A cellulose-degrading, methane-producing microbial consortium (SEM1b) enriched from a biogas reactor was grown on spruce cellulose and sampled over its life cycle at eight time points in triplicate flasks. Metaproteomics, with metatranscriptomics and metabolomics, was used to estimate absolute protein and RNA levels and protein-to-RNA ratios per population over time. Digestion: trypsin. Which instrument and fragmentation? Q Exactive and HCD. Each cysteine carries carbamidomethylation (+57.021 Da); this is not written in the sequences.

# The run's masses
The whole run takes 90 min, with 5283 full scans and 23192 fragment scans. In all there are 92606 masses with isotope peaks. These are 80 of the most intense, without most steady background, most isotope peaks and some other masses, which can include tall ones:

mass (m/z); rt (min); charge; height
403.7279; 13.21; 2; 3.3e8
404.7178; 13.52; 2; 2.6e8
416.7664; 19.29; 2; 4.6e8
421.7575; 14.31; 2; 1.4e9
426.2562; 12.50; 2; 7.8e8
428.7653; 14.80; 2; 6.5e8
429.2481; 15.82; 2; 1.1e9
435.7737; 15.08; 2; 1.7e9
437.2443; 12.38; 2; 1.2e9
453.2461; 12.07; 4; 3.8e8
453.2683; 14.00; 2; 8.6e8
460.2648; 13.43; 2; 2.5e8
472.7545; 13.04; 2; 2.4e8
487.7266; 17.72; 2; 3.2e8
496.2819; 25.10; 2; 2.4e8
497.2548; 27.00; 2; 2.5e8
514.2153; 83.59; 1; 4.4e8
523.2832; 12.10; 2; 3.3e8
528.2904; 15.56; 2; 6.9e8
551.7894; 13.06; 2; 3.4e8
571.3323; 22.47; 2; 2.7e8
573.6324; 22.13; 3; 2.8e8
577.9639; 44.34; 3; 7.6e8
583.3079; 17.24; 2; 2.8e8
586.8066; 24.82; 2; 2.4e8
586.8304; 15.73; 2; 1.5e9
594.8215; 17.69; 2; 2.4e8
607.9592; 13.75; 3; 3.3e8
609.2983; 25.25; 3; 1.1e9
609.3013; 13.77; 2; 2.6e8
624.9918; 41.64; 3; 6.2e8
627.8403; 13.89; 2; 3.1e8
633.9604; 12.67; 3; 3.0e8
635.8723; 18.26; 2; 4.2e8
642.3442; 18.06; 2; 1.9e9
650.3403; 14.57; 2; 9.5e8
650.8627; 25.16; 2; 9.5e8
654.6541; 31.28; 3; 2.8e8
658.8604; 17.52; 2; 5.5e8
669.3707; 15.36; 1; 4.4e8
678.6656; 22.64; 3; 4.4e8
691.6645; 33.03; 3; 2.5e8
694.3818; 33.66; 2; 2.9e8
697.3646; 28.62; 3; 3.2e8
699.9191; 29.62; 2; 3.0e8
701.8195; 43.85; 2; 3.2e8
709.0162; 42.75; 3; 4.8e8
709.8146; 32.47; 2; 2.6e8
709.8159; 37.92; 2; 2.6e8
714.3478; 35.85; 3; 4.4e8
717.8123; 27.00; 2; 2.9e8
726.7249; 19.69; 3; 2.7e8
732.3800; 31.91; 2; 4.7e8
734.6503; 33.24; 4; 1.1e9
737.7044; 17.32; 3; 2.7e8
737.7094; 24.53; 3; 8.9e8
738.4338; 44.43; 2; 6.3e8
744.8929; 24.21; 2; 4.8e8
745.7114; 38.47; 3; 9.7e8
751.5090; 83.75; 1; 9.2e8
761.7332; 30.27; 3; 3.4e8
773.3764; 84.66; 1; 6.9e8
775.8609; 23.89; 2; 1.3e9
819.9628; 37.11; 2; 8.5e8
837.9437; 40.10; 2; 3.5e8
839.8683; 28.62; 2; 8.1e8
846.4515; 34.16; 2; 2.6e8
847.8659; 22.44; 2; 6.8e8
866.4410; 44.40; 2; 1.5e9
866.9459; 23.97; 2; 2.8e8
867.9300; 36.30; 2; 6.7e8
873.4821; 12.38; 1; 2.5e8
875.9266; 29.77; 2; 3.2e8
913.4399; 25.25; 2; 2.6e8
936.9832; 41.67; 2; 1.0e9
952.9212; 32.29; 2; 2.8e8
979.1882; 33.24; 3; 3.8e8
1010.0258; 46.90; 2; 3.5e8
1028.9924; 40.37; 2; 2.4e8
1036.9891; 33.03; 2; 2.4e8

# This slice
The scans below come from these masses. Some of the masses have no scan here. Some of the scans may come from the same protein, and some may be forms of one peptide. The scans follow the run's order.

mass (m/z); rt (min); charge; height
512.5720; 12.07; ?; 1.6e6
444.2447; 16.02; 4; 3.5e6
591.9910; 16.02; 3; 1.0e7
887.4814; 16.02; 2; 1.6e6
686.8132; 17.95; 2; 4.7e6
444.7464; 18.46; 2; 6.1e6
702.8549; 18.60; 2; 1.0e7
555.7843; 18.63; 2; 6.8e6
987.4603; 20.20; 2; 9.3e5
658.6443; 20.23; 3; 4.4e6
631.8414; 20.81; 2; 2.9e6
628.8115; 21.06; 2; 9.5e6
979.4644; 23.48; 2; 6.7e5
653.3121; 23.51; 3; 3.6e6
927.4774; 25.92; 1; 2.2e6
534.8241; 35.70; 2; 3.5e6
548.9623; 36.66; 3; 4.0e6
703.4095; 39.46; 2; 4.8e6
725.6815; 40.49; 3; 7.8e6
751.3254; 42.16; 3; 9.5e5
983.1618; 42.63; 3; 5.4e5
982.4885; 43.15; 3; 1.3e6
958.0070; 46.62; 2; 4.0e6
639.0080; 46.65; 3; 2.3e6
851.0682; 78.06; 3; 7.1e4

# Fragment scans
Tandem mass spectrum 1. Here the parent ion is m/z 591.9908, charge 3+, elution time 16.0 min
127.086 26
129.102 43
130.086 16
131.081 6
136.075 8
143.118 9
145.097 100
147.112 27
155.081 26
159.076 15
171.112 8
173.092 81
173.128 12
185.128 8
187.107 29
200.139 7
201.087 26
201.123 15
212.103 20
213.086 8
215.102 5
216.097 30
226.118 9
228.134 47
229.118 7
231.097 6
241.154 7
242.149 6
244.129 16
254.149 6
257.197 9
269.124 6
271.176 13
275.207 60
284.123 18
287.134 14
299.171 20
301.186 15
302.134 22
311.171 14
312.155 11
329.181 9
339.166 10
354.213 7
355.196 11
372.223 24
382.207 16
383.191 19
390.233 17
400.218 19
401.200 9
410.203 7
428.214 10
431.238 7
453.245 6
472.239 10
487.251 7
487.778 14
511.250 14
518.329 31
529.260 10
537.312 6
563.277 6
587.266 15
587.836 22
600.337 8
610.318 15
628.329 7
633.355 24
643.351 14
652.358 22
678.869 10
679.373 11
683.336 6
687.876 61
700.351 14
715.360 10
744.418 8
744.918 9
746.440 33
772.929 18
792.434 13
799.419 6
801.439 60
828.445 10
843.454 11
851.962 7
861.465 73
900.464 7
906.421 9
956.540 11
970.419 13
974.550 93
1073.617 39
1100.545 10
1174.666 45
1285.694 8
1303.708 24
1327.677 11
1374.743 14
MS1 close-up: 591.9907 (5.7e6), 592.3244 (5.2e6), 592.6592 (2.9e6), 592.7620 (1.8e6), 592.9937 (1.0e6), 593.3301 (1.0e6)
Peaks accounted for:
y1 147.112
y2 275.207
y3 390.233
y4 518.329
y5 633.355
y6 746.440
y7 861.465
y7++ 431.238
y8 974.550
y8++ 487.778
y9 1073.617
y9++ 537.312
y10 1174.666
y10++ 587.836
y11 1303.708
y11++ 652.358
y12 1374.743
y12++ 687.876
y13++ 744.418
y14++ 772.929
y15++ 801.439
y16++ 851.962
b2 173.092
b4 287.134
b5 400.218
y1-H2O 129.102
y1-NH3 130.086
y2-H2O 257.197
y3-H2O 372.223
y3-NH3++ 187.107
y7-H2O 843.454
y8-H2O 956.540
y11-H2O 1285.694
y11-H2O++ 643.351
y12-H2O++ 678.869
y15-H2O++ 792.434
b2-H2O 155.081
b3-H2O 212.103
b4-H2O 269.124
b5-H2O 382.207
b6-H2O 453.245
b8-H2O 683.336
a2 145.097
int. TG-CO 131.081
int. GL-CO 143.118
int. TG 159.076
int. GL 171.112
int. TV-CO 173.128
int. LA 185.128
int. AE 201.087
int. TV 201.123
int. ET-H2O 213.086
int. TGG 216.097
int. GGL 228.134
int. ID 229.118
int. ET 231.097
int. GLA 242.149
int. DK 244.129
int. AET-H2O 284.123
int. GGLA 299.171
int. AET 302.134
int. TGGL 329.181
int. AETV 401.200
int. DIDK 472.239
int. DKDK 487.251
y12-H2O++ iso1 679.373
y13++ iso1 744.918
Candidate: ATGGLAETVIDIDKDKK
Match probability: 0.99
Protein: Glycogen synthase (glgA, A3DEY7, Acetivibrio thermocellus)

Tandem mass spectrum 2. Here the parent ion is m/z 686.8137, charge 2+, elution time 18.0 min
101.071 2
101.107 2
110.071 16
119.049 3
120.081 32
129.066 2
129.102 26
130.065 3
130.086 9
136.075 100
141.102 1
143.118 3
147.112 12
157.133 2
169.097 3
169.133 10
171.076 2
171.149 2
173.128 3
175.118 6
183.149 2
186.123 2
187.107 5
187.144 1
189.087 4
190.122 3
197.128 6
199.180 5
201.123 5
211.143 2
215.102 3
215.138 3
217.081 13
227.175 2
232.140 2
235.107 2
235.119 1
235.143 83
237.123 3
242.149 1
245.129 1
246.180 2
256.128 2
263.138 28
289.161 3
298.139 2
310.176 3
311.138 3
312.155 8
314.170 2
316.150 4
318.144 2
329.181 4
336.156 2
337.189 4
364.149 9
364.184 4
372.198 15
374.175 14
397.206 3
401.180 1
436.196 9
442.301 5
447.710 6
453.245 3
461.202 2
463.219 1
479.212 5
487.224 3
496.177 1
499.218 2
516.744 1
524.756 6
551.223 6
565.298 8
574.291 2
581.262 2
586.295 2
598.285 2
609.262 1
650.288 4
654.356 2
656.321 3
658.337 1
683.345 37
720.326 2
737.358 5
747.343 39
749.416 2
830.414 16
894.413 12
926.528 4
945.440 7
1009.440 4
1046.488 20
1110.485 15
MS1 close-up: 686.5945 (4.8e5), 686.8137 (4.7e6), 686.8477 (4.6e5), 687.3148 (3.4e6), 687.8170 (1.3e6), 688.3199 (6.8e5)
Peaks accounted for:
y1 175.118
y2 232.140
y3 289.161
y4 436.196
y5 551.223
y6 650.288
y7 747.343
y7++ 374.175
y8 894.413
y8++ 447.710
y9 1009.440
y10 1110.485
b2 263.138
b3 364.184
b4 479.212
y4-CH4SO 372.198
y5-CH4SO 487.224
y6-CH4SO 586.295
y7-CH4SO 683.345
y8-CH4SO 830.414
y9-CH4SO 945.440
y10-CH4SO 1046.488
b2-H2O 245.129
b4-H2O 461.202
a2 235.143
int. PV-CO 169.133
int. VT-CO 173.128
int. VD-CO 187.107
int. TD-CO 189.087
int. PV 197.128
int. VT 201.123
int. VD 215.102
int. TD 217.081
int. VTD-H2O 298.139
int. PVD 312.155
int. VTD 316.150
int. TDF 364.149
int. VTDF 463.219
Imm-F 120.081
Imm-Y 136.075
Candidate: YVTDFPVDM[Oxidation]GGR
Match probability: 0.99
Protein: Glycogen synthase (glgA, A3DEY7, Acetivibrio thermocellus)

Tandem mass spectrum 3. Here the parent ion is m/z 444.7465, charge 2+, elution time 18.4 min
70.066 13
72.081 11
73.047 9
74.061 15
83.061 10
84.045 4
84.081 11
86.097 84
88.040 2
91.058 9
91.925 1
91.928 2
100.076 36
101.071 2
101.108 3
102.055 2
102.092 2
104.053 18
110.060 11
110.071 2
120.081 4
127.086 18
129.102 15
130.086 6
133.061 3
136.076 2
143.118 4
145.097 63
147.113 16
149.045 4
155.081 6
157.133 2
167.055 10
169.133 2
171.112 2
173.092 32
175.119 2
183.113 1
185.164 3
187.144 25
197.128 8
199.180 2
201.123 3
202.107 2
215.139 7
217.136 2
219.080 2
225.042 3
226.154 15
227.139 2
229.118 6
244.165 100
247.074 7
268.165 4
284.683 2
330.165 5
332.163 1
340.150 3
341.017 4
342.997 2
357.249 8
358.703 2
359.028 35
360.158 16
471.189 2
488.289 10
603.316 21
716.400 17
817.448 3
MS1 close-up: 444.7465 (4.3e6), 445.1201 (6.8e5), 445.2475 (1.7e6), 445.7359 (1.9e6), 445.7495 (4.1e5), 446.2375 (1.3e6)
Peaks accounted for:
y1 147.113
y2 244.165
y3 357.249
y4 488.289
y5 603.316
y6 716.400
y6++ 358.703
y7 817.448
b2 173.092
y1-H2O 129.102
y1-NH3 130.086
y2-H2O 226.154
y2-NH3 227.139
b2-H2O 155.081
b3-H2O 268.165
a2 145.097
int. TL-CO 187.144
int. TL-H2O 197.128
int. LD-CO 201.123
int. TL 215.139
int. DM-CO 219.080
int. LD 229.118
int. DM 247.074
int. TLD 330.165
int. LDM 360.158
Imm-P 70.066
Imm-T 74.061
Imm-K-NH3 84.081
Imm-L/I 86.097
Imm-D 88.040
Imm-K 101.108
Imm-M 104.053
Candidate: ATLDMLPK
Match probability: 0.99
Protein: Glycogen synthase (glgA, A3DEY7, Acetivibrio thermocellus)

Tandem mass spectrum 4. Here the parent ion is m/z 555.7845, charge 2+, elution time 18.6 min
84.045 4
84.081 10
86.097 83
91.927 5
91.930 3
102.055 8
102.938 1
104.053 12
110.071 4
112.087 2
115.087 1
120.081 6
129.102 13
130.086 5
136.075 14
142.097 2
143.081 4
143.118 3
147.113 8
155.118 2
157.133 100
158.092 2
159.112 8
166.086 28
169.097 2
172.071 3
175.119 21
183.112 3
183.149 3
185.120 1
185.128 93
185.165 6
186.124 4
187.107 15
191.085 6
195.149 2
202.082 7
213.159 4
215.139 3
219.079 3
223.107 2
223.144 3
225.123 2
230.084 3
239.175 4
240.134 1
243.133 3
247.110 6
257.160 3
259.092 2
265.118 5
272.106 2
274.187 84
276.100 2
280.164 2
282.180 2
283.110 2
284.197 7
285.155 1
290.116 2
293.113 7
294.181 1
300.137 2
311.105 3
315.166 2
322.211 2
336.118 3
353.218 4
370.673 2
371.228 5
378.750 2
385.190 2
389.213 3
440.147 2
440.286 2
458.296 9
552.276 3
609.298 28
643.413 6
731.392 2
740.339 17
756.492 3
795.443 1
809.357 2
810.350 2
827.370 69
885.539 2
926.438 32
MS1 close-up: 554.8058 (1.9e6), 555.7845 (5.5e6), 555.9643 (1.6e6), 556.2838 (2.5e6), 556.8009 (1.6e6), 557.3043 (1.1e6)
Peaks accounted for:
y1 175.119
y2 274.187
y3 389.213
y4 552.276
y5 609.298
y6 740.339
y6++ 370.673
y7 827.370
y8 926.438
b2 185.128
b3 284.197
b4 371.228
y1-NH3 158.092
y2-NH3 257.160
y7-H2O 809.357
y7-NH3 810.350
b4-H2O 353.218
a2 157.133
int. VS-CO 159.112
int. VS-H2O 169.097
int. LV-CO 185.165
int. VS 187.107
int. SM-CO 191.085
int. LV 213.159
int. SM 219.079
int. SMG 276.100
int. GYD 336.118
Imm-L/I 86.097
Imm-M 104.053
Imm-R-NH3 112.087
Imm-Y 136.075
Candidate: ALVSMGYDVR
Match probability: 0.99
Protein: Glycogen synthase (glgA, A3DEY7, Acetivibrio thermocellus)
Another precursor seems to contribute: VM[Oxidation]YELEEIGKPTLK, 3+, precursor 555.96. Ions: y1 147.113, b2 247.110, y4 458.296, y6 643.413, y7 756.492, y8 885.539

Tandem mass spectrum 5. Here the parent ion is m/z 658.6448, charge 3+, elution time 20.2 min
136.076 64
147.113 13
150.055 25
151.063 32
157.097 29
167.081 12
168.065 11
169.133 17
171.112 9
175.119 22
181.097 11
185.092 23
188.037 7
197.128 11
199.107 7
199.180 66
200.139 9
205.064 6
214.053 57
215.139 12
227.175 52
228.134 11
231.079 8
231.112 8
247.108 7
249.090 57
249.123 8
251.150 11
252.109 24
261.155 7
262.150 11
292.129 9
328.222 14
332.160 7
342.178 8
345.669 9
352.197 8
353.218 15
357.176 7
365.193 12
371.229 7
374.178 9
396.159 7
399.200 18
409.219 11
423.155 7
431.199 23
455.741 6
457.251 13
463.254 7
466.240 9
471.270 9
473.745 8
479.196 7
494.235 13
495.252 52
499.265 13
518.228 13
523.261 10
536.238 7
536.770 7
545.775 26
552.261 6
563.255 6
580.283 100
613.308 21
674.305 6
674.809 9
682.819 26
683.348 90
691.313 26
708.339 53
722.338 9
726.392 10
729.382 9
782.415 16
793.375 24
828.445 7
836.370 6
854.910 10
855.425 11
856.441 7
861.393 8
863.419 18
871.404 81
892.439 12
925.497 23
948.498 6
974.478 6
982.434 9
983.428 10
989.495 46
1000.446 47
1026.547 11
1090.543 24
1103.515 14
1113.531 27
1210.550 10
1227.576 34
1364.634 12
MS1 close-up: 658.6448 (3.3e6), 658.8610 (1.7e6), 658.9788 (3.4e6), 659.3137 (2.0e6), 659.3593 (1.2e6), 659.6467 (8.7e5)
Peaks accounted for:
y1 175.119
y2 262.150
y3 409.219
y4 523.261
y5 580.283
y6 708.339
y7 871.404
y8 1000.446
y9 1113.531
y10 1227.576
y11 1364.634
y11++ 682.819
y14++ 863.419
b2 249.090
b3 396.159
b6++ 374.178
b7 861.393
b7++ 431.199
b8 974.478
b9 1103.515
b9++ 552.261
y5-NH3 563.255
y6-NH3 691.313
y6-H2O++ 345.669
y8-H2O 982.434
y8-NH3 983.428
y10-NH3 1210.550
y11-NH3++ 674.305
y14-NH3++ 854.910
b2-CH4SO 185.092
b2-H2O 231.079
b3-CH4SO 332.160
b4-H2O 479.196
b6-CH4SO 683.348
int. TIH 352.197
int. NLE 357.176
int. IHN 365.193
int. TIHN 466.240
int. HNLE 494.235
int. FTIH 499.265
Imm-Y 136.076
y11-NH3++ iso1 674.809
Candidate: TM[Oxidation]FTIHNLEYQGNFSR
Match probability: 0.99
Protein: Glycogen synthase (glgA, A3DEY7, Acetivibrio thermocellus)
Another precursor seems to contribute: LITPVAM[Oxidation]EEGLK, 2+, precursor 658.86. Ions: y1 147.113, b2 227.175, b3 328.222, y6 722.338, y7 793.375, y8 892.439, y9 989.495, y10 1090.543

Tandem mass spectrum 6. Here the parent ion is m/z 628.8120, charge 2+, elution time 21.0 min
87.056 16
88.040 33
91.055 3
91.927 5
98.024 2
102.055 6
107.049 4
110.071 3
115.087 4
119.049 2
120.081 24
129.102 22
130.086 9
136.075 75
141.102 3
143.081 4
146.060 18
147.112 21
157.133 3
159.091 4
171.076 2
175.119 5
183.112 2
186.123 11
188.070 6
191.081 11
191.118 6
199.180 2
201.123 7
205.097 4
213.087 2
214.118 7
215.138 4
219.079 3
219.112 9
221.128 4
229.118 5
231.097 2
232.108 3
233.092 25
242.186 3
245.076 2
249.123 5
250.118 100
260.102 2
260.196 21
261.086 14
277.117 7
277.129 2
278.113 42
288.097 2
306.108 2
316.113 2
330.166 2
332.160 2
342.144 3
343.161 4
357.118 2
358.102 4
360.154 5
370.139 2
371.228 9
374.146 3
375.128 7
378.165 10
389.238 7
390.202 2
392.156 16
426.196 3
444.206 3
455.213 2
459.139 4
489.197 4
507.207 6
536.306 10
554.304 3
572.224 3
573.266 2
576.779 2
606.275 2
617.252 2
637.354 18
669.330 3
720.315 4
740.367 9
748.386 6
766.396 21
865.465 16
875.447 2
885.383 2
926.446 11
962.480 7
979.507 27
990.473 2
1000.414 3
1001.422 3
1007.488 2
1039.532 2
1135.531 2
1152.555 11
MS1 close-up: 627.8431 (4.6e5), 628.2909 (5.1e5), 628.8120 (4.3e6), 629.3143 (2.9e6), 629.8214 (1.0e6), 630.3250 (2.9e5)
Peaks accounted for:
y1 147.112
y2 260.196
y3 389.238
y4 536.306
y5 637.354
y6 766.396
y7 865.465
y8 979.507
b2 278.113
b3 392.156
y1-H2O 129.102
y1-NH3 130.086
y2-H2O 242.186
y3-H2O 371.228
y6-H2O 748.386
y8-NH3 962.480
b2-H2O 260.102
b2-NH3 261.086
b3-H2O 374.146
b3-NH3 375.128
a1 87.056
a2 250.118
int. NV-CO 186.123
int. VE-CO 201.123
int. ET-H2O 213.087
int. NV 214.118
int. TF-CO 221.128
int. VE 229.118
int. ET 231.097
int. TF 249.123
int. FE 277.117
int. VET 330.166
int. NVE 343.161
int. ETF-H2O 360.154
int. ETF 378.165
int. FEL 390.202
int. NVET 444.206
int. ETFE 507.207
Imm-E 102.055
Imm-F 120.081
Imm-Y 136.075
Candidate: NYNVETFELK
Match probability: 0.99
Protein: Glycogen synthase (glgA, A3DEY7, Acetivibrio thermocellus)

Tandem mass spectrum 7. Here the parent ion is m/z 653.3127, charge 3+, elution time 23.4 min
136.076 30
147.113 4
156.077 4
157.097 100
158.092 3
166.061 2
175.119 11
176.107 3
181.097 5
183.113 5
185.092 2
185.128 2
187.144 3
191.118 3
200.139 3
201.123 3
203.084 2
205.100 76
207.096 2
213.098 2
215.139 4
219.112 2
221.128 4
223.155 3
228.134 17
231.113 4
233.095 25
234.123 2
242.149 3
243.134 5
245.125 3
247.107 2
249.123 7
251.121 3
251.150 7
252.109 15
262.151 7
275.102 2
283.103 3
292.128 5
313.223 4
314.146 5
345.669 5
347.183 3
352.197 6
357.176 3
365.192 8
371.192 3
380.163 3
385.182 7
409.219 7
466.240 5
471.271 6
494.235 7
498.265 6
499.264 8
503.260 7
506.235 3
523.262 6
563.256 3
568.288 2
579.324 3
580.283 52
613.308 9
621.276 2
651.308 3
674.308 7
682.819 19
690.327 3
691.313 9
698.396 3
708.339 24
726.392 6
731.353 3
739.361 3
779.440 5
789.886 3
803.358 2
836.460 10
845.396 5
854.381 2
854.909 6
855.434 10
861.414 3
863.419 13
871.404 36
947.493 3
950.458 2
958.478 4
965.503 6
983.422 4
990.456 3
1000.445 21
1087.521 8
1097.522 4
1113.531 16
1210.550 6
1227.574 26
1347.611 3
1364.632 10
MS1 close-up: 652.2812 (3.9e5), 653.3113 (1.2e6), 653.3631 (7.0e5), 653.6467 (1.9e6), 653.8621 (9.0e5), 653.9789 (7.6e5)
Relative to scan 5, this peptide measures about 16.00 Da lighter. The peaks in common include that scan's y6, y7, y8, y9, y10, y11, y11++ and y14++. Moved by the same mass: scan 5's b2 to 233.095, b3 to 380.163, b7 to 845.396, b8 to 958.478, b9 to 1087.521.
Peaks accounted for:
y1 175.119
y2 262.151
y3 409.219
y4 523.262
y5 580.283
y6 708.339
y7 871.404
y8 1000.445
y9 1113.531
y10 1227.574
y11 1364.632
y11++ 682.819
y12++ 739.361
y13++ 789.886
y14++ 863.419
b2 233.095
b3 380.163
b6 731.353
b7 845.396
b8 958.478
b9 1087.521
y1-NH3 158.092
y2-NH3 245.125
y4-NH3 506.235
y5-NH3 563.256
y6-H2O 690.327
y6-NH3 691.313
y6-H2O++ 345.669
y7-NH3 854.381
y8-NH3 983.422
y10-NH3 1210.550
y11-NH3 1347.611
y11-NH3++ 674.308
y14-NH3++ 854.909
b6-H2O++ 357.176
a2 205.100
int. TI-CO 187.144
int. NL-CO 200.139
int. TI 215.139
int. FT-CO 221.128
int. IH-CO 223.155
int. NL 228.134
int. FT-H2O 231.113
int. LE 243.134
int. FT 249.123
int. IH 251.150
int. HN 252.109
int. YQ 292.128
int. TIH 352.197
int. IHN 365.192
int. TIHN 466.240
int. HNLE 494.235
int. FTIH 499.264
Imm-Y 136.076
Candidate: TMFTIHNLEYQGNFSR
Match probability: 0.99
Protein: Glycogen synthase (glgA, A3DEY7, Acetivibrio thermocellus)

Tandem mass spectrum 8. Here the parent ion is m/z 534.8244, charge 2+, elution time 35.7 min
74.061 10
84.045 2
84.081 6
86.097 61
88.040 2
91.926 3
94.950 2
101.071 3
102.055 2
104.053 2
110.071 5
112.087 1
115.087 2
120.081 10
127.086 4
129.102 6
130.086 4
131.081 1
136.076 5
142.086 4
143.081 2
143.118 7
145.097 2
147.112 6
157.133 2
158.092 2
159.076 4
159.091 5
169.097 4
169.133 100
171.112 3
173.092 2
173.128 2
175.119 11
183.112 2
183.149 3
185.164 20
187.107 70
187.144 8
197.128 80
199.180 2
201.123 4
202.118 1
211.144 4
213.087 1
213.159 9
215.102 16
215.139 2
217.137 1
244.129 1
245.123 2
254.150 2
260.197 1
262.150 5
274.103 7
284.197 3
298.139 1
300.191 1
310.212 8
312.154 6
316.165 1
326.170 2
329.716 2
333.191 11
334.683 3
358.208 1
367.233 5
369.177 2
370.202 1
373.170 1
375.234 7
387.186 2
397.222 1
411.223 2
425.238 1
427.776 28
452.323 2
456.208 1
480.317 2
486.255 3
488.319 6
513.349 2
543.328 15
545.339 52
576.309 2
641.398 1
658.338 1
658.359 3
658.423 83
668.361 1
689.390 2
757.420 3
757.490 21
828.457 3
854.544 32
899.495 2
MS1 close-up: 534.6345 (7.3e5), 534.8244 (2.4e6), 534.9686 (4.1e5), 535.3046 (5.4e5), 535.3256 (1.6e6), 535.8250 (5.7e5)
Peaks accounted for:
y1 175.119
y2 262.150
y3 375.234
y4 488.319
y5 545.339
y6 658.423
y6++ 329.716
y7 757.490
y8 854.544
y8++ 427.776
b2 215.102
b3 312.154
b4 411.223
y1-NH3 158.092
y2-NH3 245.123
y3-NH3 358.208
y6-NH3 641.398
a1 88.040
a2 187.107
int. IG-CO 143.118
int. VP-CO 169.133
int. IG 171.112
int. IS-CO 173.128
int. IS-H2O 183.112
int. VI-CO 185.164
int. VP 197.128
int. IS 201.123
int. VI 213.159
int. IGL 284.197
int. PVI 310.212
int. PVIG 367.233
int. PVIGL 480.317
Imm-L/I 86.097
Imm-R-NH3 112.087
Candidate: DVPVIGLISR
Match probability: 0.99
Protein: Glycogen synthase (glgA, A3DEY7, Acetivibrio thermocellus)

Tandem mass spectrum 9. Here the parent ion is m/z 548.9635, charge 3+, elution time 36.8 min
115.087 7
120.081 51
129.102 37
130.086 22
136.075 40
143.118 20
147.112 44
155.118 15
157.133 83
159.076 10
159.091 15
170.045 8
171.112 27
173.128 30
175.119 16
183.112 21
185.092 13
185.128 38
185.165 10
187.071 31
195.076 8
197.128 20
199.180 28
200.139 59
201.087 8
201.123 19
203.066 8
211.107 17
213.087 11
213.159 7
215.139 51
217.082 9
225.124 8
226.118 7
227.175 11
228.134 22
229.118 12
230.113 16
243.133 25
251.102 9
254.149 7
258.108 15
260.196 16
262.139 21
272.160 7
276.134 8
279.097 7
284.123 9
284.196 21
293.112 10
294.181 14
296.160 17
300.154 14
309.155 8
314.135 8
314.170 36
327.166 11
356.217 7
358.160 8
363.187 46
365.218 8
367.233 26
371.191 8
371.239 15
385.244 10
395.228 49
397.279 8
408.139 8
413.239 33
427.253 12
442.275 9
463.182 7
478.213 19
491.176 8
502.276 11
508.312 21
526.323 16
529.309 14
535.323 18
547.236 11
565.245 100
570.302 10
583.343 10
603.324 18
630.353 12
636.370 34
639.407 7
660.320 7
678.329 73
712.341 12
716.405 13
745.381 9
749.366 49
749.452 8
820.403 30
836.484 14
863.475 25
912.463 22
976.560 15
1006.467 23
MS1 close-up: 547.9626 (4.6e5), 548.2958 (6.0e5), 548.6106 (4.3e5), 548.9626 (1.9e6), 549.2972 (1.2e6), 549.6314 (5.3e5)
Peaks accounted for:
y1 147.112
y2 294.181
y3 365.218
y3++ 183.112
y4 502.276
y5 603.324
y6 716.405
y7 863.475
y8 976.560
b2 228.134
y1-H2O 129.102
y1-NH3 130.086
b2-NH3 211.107
a2 200.139
Imm-F 120.081
Candidate: NLDPTQLFLTHAFK
Match probability: 0.99
Protein: ATPase AAA-type core domain-containing protein (Cthe_2132, A3DHA8, Acetivibrio thermocellus)

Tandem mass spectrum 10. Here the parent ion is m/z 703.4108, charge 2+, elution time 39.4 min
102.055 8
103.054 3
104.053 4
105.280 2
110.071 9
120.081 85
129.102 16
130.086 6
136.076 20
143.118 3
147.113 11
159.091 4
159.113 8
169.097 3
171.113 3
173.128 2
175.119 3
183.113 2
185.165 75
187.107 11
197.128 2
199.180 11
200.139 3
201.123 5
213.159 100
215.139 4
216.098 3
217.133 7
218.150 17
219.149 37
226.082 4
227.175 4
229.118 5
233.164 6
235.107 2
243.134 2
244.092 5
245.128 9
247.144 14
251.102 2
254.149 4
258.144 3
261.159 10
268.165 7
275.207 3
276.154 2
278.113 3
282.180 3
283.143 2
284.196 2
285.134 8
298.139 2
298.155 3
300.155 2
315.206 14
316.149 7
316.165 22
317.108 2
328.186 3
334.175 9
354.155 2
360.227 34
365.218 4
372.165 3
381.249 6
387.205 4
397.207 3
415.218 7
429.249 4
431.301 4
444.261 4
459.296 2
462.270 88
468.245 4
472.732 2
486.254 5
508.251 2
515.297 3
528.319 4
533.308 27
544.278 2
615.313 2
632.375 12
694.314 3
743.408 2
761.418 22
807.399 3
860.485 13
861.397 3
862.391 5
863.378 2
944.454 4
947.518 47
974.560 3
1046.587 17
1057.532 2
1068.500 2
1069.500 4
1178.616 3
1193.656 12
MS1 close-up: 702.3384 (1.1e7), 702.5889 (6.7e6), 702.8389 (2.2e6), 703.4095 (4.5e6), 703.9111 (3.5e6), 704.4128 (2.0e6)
Peaks accounted for:
y1 147.113
y2 218.150
y3 365.218
y4 462.270
y5 533.308
y6 632.375
y7 761.418
y8 860.485
y9 947.518
y10 1046.587
y11 1193.656
b2 213.159
b3 360.227
b4 459.296
y1-H2O 129.102
y1-NH3 130.086
y2-H2O 200.139
y2-NH3 201.123
y4-H2O 444.261
y7-H2O 743.408
b5-H2O 528.319
a2 185.165
a4 431.301
int. VA-CO 143.118
int. VS-CO 159.113
int. AP 169.097
int. VA 171.113
int. VS 187.107
int. PF-CO 217.133
int. FV-CO 219.149
int. VE 229.118
int. LF-CO 233.164
int. PF 245.128
int. FV 247.144
int. LF 261.159
int. VAP 268.165
int. SVE-H2O 298.139
int. EVA 300.155
int. SVE 316.149
int. APF 316.165
int. VEV 328.186
int. FVS 334.175
int. APFA 387.205
int. EVAP 397.207
int. VSVE 415.218
Imm-E 102.055
Imm-F 120.081
Candidate: VLFVSVEVAPFAK
Match probability: 0.99
Protein: Glycogen synthase (glgA, A3DEY7, Acetivibrio thermocellus)

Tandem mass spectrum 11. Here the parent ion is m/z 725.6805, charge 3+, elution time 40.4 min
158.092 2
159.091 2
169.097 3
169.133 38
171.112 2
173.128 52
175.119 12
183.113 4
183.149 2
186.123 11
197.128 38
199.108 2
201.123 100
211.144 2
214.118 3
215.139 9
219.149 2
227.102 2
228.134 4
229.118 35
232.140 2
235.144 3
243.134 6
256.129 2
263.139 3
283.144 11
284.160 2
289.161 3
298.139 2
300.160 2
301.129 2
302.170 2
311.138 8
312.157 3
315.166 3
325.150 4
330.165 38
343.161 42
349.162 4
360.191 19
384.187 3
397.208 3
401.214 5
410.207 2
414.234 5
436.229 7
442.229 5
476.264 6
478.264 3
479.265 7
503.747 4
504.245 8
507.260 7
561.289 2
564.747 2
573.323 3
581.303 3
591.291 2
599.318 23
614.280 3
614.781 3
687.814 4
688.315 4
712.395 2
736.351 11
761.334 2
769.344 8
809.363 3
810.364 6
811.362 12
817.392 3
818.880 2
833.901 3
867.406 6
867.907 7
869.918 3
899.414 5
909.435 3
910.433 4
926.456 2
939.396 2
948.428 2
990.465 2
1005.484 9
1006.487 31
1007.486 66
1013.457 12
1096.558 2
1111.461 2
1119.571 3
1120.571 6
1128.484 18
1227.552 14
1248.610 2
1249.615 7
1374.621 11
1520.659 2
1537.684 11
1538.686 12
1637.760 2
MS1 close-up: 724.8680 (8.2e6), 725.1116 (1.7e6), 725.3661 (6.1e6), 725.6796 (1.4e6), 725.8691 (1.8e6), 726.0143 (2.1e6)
Peaks accounted for:
y1 175.119
y2 289.161
y3 436.229
y5 736.351
y6 899.414
y7 1013.457
y8 1128.484
y8++ 564.747
y9 1227.552
y9++ 614.280
y10 1374.621
y10++ 687.814
y11 1537.684
y11++ 769.344
y12++ 818.880
y13++ 867.406
b2 229.118
b3 343.161
b4 442.229
y1-NH3 158.092
y8-NH3 1111.461
y11-NH3 1520.659
y12-NH3++ 810.364
b3-H2O 325.150
a2 201.123
a3 315.166
a4 414.234
int. PVY 360.191
int. VYF 410.207
int. PVYF 507.260
y9++ iso1 614.781
y10++ iso1 688.315
y13++ iso1 867.907
y11 iso1 1538.686
Candidate: DLNVPVYFVDNYHYFNR
Match probability: 0.99
Protein: Glycogen synthase (glgA, A3DEY7, Acetivibrio thermocellus)
Another precursor seems to contribute: SIELPVSMDMLGR, 2+, precursor 724.37. Ions: y2 232.140, b3 330.165, y4 476.264, y5 591.291, y7 809.363, y9 1005.484

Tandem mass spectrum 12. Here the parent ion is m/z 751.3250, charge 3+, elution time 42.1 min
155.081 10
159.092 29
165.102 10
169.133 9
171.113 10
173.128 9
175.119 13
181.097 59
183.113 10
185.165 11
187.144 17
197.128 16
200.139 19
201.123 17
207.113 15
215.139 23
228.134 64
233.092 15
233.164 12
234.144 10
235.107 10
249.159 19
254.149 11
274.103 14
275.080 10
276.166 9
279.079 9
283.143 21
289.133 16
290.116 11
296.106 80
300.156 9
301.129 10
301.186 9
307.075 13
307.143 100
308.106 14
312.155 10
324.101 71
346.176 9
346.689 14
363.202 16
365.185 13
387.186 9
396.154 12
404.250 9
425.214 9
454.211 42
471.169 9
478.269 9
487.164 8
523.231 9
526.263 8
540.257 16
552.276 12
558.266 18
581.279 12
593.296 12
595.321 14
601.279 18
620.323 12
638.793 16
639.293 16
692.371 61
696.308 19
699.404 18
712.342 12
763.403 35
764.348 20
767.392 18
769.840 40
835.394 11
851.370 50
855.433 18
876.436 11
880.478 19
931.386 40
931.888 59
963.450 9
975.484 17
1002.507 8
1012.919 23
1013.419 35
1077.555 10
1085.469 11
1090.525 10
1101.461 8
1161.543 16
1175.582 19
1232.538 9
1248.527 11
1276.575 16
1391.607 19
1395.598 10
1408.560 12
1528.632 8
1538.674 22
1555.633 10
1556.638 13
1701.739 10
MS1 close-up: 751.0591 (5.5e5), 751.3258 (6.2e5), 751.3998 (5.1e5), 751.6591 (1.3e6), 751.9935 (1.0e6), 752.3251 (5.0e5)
Peaks accounted for:
y2 307.143
y3 454.211
y4 601.279
y7 975.484
y9 1161.543
y9++ 581.279
y10 1276.575
y10++ 638.793
y11 1391.607
y11++ 696.308
y12 1538.674
y12++ 769.840
y13 1701.739
y13++ 851.370
y14++ 931.386
y15++ 1012.919
b3 228.134
y2-H2O 289.133
y2-NH3 290.116
a3 200.139
int. CYF 471.169
int. YCY 487.164
y10++ iso1 639.293
y14++ iso1 931.888
y15++ iso1 1013.419
Candidate: GGIYCYFDDADRFAFFCK
Match probability: 0.99
Protein: Glycogen synthase (glgA, A3DEY7, Acetivibrio thermocellus)

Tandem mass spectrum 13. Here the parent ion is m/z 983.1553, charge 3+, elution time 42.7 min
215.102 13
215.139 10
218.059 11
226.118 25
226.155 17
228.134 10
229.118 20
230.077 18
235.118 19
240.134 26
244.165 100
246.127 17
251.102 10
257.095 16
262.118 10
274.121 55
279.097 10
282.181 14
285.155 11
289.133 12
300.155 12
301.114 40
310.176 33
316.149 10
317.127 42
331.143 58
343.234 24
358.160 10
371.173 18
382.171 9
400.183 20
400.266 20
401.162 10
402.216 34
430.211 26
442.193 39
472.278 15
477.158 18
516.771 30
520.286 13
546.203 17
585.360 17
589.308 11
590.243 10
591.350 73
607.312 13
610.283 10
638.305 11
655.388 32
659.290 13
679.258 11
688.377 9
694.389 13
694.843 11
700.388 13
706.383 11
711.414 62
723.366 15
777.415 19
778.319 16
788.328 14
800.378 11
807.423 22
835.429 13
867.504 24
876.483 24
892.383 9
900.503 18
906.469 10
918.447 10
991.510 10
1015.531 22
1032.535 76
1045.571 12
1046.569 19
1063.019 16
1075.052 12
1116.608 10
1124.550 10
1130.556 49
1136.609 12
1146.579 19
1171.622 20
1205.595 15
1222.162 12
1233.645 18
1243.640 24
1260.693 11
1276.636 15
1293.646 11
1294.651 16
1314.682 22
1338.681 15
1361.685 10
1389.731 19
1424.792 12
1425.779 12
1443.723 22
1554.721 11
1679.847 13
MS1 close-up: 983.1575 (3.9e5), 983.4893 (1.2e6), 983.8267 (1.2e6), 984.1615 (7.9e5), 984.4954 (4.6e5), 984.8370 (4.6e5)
Peaks accounted for:
y2 310.176
y5 591.350
y6 706.383
y7 807.423
y9 1032.535
y9++ 516.771
y10 1146.579
y11 1293.646
b5 607.312
b7 777.415
b8 876.483
b9 991.510
b12 1276.636
b14 1554.721
y11 iso1 1294.651
Candidate: SKDLYGIVN[Deamidated]GIDYDVFNPQTDPAIYK as its M+1 isotope
Match probability: 0.90
Protein: Glycogen synthase (glgA, A3DEY7, Acetivibrio thermocellus)

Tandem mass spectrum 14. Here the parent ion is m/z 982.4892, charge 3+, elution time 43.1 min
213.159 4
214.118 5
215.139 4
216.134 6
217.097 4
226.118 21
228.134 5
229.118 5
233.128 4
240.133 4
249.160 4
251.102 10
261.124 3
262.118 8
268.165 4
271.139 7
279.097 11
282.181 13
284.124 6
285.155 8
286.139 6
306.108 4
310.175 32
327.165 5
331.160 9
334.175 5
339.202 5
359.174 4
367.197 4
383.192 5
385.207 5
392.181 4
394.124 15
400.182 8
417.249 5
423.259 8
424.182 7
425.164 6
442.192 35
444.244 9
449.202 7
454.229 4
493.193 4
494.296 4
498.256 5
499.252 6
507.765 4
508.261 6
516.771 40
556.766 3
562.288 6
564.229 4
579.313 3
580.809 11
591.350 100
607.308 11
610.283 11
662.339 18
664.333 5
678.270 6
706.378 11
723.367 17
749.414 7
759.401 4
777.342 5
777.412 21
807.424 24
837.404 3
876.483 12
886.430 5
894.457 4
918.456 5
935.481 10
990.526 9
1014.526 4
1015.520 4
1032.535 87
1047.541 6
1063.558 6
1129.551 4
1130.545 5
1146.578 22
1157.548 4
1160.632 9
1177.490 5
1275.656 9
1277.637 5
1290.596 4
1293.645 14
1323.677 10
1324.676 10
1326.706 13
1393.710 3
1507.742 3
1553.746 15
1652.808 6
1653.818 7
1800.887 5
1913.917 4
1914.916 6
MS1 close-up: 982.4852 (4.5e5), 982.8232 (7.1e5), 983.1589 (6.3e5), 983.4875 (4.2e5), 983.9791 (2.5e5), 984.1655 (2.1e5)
Peaks accounted for:
y2 310.175
y3 423.259
y4 494.296
y5 591.350
y6 706.378
y7 807.424
y8 935.481
y9 1032.535
y9++ 516.771
y10 1146.578
y11 1293.645
y13 1507.742
b2 216.134
b3 331.160
b4 444.244
b5 607.308
b6 664.333
b7 777.412
b8 876.483
b9 990.526
b10 1047.541
b11 1160.632
b12 1275.656
b14 1553.746
b15 1652.808
b17 1913.917
y8-NH3 918.456
y9-H2O 1014.526
y9-H2O++ 507.765
y9-NH3++ 508.261
y10-NH3 1129.551
b7-H2O 759.401
a5 579.313
a7 749.414
int. IV 213.159
int. VN 214.118
int. PQ 226.118
int. DL 229.118
int. DY-CO 251.102
int. FN 262.118
int. VNG 271.139
int. DY 279.097
int. PAI 282.181
int. DPA 284.124
int. NGI 285.155
int. GID 286.139
int. PQT 327.165
int. LYG 334.175
int. DLY 392.181
int. DYD 394.124
int. NGID 400.182
int. PQTD 442.192
int. DLYG 449.202
int. DYDV 493.193
int. PQTDPA 610.283
y10-NH3 iso1 1130.545
b15 iso1 1653.818
b17 iso1 1914.916
Candidate: SKDLYGIVNGIDYDVFNPQTDPAIYK
Match probability: 0.99
Protein: Glycogen synthase (glgA, A3DEY7, Acetivibrio thermocellus)

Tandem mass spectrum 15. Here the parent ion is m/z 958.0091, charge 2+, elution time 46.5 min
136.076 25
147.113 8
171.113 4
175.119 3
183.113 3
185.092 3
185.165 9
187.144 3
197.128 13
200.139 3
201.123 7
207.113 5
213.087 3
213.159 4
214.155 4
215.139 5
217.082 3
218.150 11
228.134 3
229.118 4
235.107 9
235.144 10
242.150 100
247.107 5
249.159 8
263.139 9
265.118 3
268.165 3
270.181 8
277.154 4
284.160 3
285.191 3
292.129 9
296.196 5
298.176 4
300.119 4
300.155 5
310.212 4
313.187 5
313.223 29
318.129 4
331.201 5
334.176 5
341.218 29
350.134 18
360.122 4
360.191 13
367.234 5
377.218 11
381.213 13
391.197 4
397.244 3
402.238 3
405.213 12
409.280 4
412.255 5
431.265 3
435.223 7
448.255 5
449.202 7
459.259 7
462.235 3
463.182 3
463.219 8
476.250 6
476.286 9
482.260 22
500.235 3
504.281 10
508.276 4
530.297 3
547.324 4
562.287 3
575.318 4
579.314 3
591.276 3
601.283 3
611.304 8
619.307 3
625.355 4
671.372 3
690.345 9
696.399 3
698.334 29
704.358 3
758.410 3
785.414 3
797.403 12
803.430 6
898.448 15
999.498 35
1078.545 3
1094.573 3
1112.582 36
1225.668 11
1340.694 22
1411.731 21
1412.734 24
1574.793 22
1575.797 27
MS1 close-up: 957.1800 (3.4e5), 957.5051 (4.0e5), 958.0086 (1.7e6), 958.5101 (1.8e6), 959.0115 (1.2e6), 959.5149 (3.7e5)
Peaks accounted for:
y1 147.113
y2 218.150
y3 381.213
y4 482.260
y5 611.304
y6 698.334
y7 797.403
y8 898.448
y9 999.498
y10 1112.582
y11 1225.668
y12 1340.694
y13 1411.731
y14 1574.793
b3 242.150
b4 341.218
b5 504.281
b6 575.318
b7 690.345
b8 803.430
y2-H2O 200.139
y2-NH3 201.123
y10-H2O 1094.573
b8-H2O 785.414
a3 214.155
a4 313.223
a5 476.286
a6 547.324
int. GL 171.113
int. LV-CO 185.165
int. IT-CO 187.144
int. IT-H2O 197.128
int. YA-CO 207.113
int. LV 213.159
int. IT 215.139
int. SE 217.082
int. DI 229.118
int. YA 235.107
int. VY-CO 235.144
int. TY-H2O 247.107
int. VY 263.139
int. TY 265.118
int. GLV 270.181
int. SET-H2O 300.119
int. ADI 300.155
int. SET 318.129
int. VYA 334.176
int. YAD 350.134
int. VYAD 449.202
int. YADI 463.219
Imm-Y 136.076
y13 iso1 1412.734
y14 iso1 1575.797
Candidate: AGLVYADIITTVSETYAK
Match probability: 0.99
Protein: Glycogen synthase (glgA, A3DEY7, Acetivibrio thermocellus)

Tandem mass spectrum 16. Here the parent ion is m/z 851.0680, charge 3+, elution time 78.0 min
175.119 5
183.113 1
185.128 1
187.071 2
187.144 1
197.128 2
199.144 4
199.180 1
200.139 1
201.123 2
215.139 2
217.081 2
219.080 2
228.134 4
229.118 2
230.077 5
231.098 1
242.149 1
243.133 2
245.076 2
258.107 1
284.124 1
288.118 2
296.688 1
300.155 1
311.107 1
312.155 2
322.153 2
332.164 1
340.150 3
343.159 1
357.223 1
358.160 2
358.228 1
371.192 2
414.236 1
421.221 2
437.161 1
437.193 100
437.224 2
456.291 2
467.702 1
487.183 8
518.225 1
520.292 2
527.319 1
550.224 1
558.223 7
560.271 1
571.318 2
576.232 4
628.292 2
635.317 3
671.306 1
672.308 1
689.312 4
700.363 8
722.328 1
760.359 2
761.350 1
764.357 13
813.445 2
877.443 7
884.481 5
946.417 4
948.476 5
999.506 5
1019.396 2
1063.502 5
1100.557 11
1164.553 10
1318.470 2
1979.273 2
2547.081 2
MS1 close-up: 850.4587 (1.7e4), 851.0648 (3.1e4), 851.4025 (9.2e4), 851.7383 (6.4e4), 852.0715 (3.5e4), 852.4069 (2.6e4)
Peaks accounted for:
y1 175.119
y2 322.153
y3 421.221
y4 520.292
y5 635.317
y6 764.357
y7 877.443
y8 948.476
y9 1063.502
y10 1164.553
b2 245.076
b3 358.160
b5 576.232
b6 689.312
b7 760.359
b9 946.417
y3-CH4SO 357.223
y4-CH4SO 456.291
y5-CH4SO 571.318
y6-CH4SO 700.363
y7-CH4SO 813.445
y8-CH4SO 884.481
y9-CH4SO 999.506
y10-CH4SO 1100.557
b3-H2O 340.150
b4-H2O 487.183
b5-H2O 558.223
b6-H2O 671.306
a2 217.081
int. ADA 258.107
int. TDA 288.118
int. LAD 300.155
int. IM[Oxidation]A 332.164
int. IDN 343.159
int. ALAD 371.192
Candidate: EDIM[Oxidation]ALADAIDNVTDAIEDVVM[Oxidation]R
Match probability: 0.99
Protein: Phosphate transport regulator (Cthe_3001, A3DJR8, Acetivibrio thermocellus)

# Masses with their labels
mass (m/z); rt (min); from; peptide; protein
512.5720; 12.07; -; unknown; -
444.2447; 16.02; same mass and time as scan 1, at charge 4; ATGGLAETVIDIDKDKK; glgA
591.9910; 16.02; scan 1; ATGGLAETVIDIDKDKK; glgA
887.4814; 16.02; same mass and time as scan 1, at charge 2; ATGGLAETVIDIDKDKK; glgA
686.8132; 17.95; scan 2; YVTDFPVDM[Oxidation]GGR; glgA
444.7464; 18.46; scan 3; ATLDMLPK; glgA
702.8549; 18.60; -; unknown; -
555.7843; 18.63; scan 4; ALVSMGYDVR; glgA
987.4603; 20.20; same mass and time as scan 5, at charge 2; TM[Oxidation]FTIHNLEYQGNFSR; glgA
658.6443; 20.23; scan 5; TM[Oxidation]FTIHNLEYQGNFSR; glgA
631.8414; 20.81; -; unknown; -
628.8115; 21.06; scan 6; NYNVETFELK; glgA
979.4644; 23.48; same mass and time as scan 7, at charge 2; TMFTIHNLEYQGNFSR; glgA
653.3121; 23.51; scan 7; TMFTIHNLEYQGNFSR; glgA
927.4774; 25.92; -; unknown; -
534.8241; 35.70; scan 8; DVPVIGLISR; glgA
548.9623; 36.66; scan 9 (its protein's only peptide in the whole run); NLDPTQLFLTHAFK; ATPase AAA-type core domain-containing protein (A3DHA8) (rests on one peptide)
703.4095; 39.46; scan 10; VLFVSVEVAPFAK; glgA
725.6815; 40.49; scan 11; DLNVPVYFVDNYHYFNR; glgA
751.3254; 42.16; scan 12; GGIYCYFDDADRFAFFCK; glgA
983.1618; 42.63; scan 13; SKDLYGIVN[Deamidated]GIDYDVFNPQTDPAIYK as its M+1 isotope; glgA
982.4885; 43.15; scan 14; SKDLYGIVNGIDYDVFNPQTDPAIYK; glgA
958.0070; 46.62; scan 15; AGLVYADIITTVSETYAK; glgA
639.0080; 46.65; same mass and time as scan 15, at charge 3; AGLVYADIITTVSETYAK; glgA
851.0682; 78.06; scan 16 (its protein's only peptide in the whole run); EDIM[Oxidation]ALADAIDNVTDAIEDVVM[Oxidation]R; Phosphate transport regulator (A3DJR8) (rests on one peptide)

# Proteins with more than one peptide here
- Scans 1, 2, 3, 4, 5, 6, 7, 8, 10, 11, 12, 13, 14 and 15: 12 peptides of Glycogen synthase (glgA, A3DEY7, Acetivibrio thermocellus). These scans cover residues 9-21, 35-44, 59-70, 89-131, 168-183, 212-229, 248-283, 300-309 and 406-422 of its 488 residues.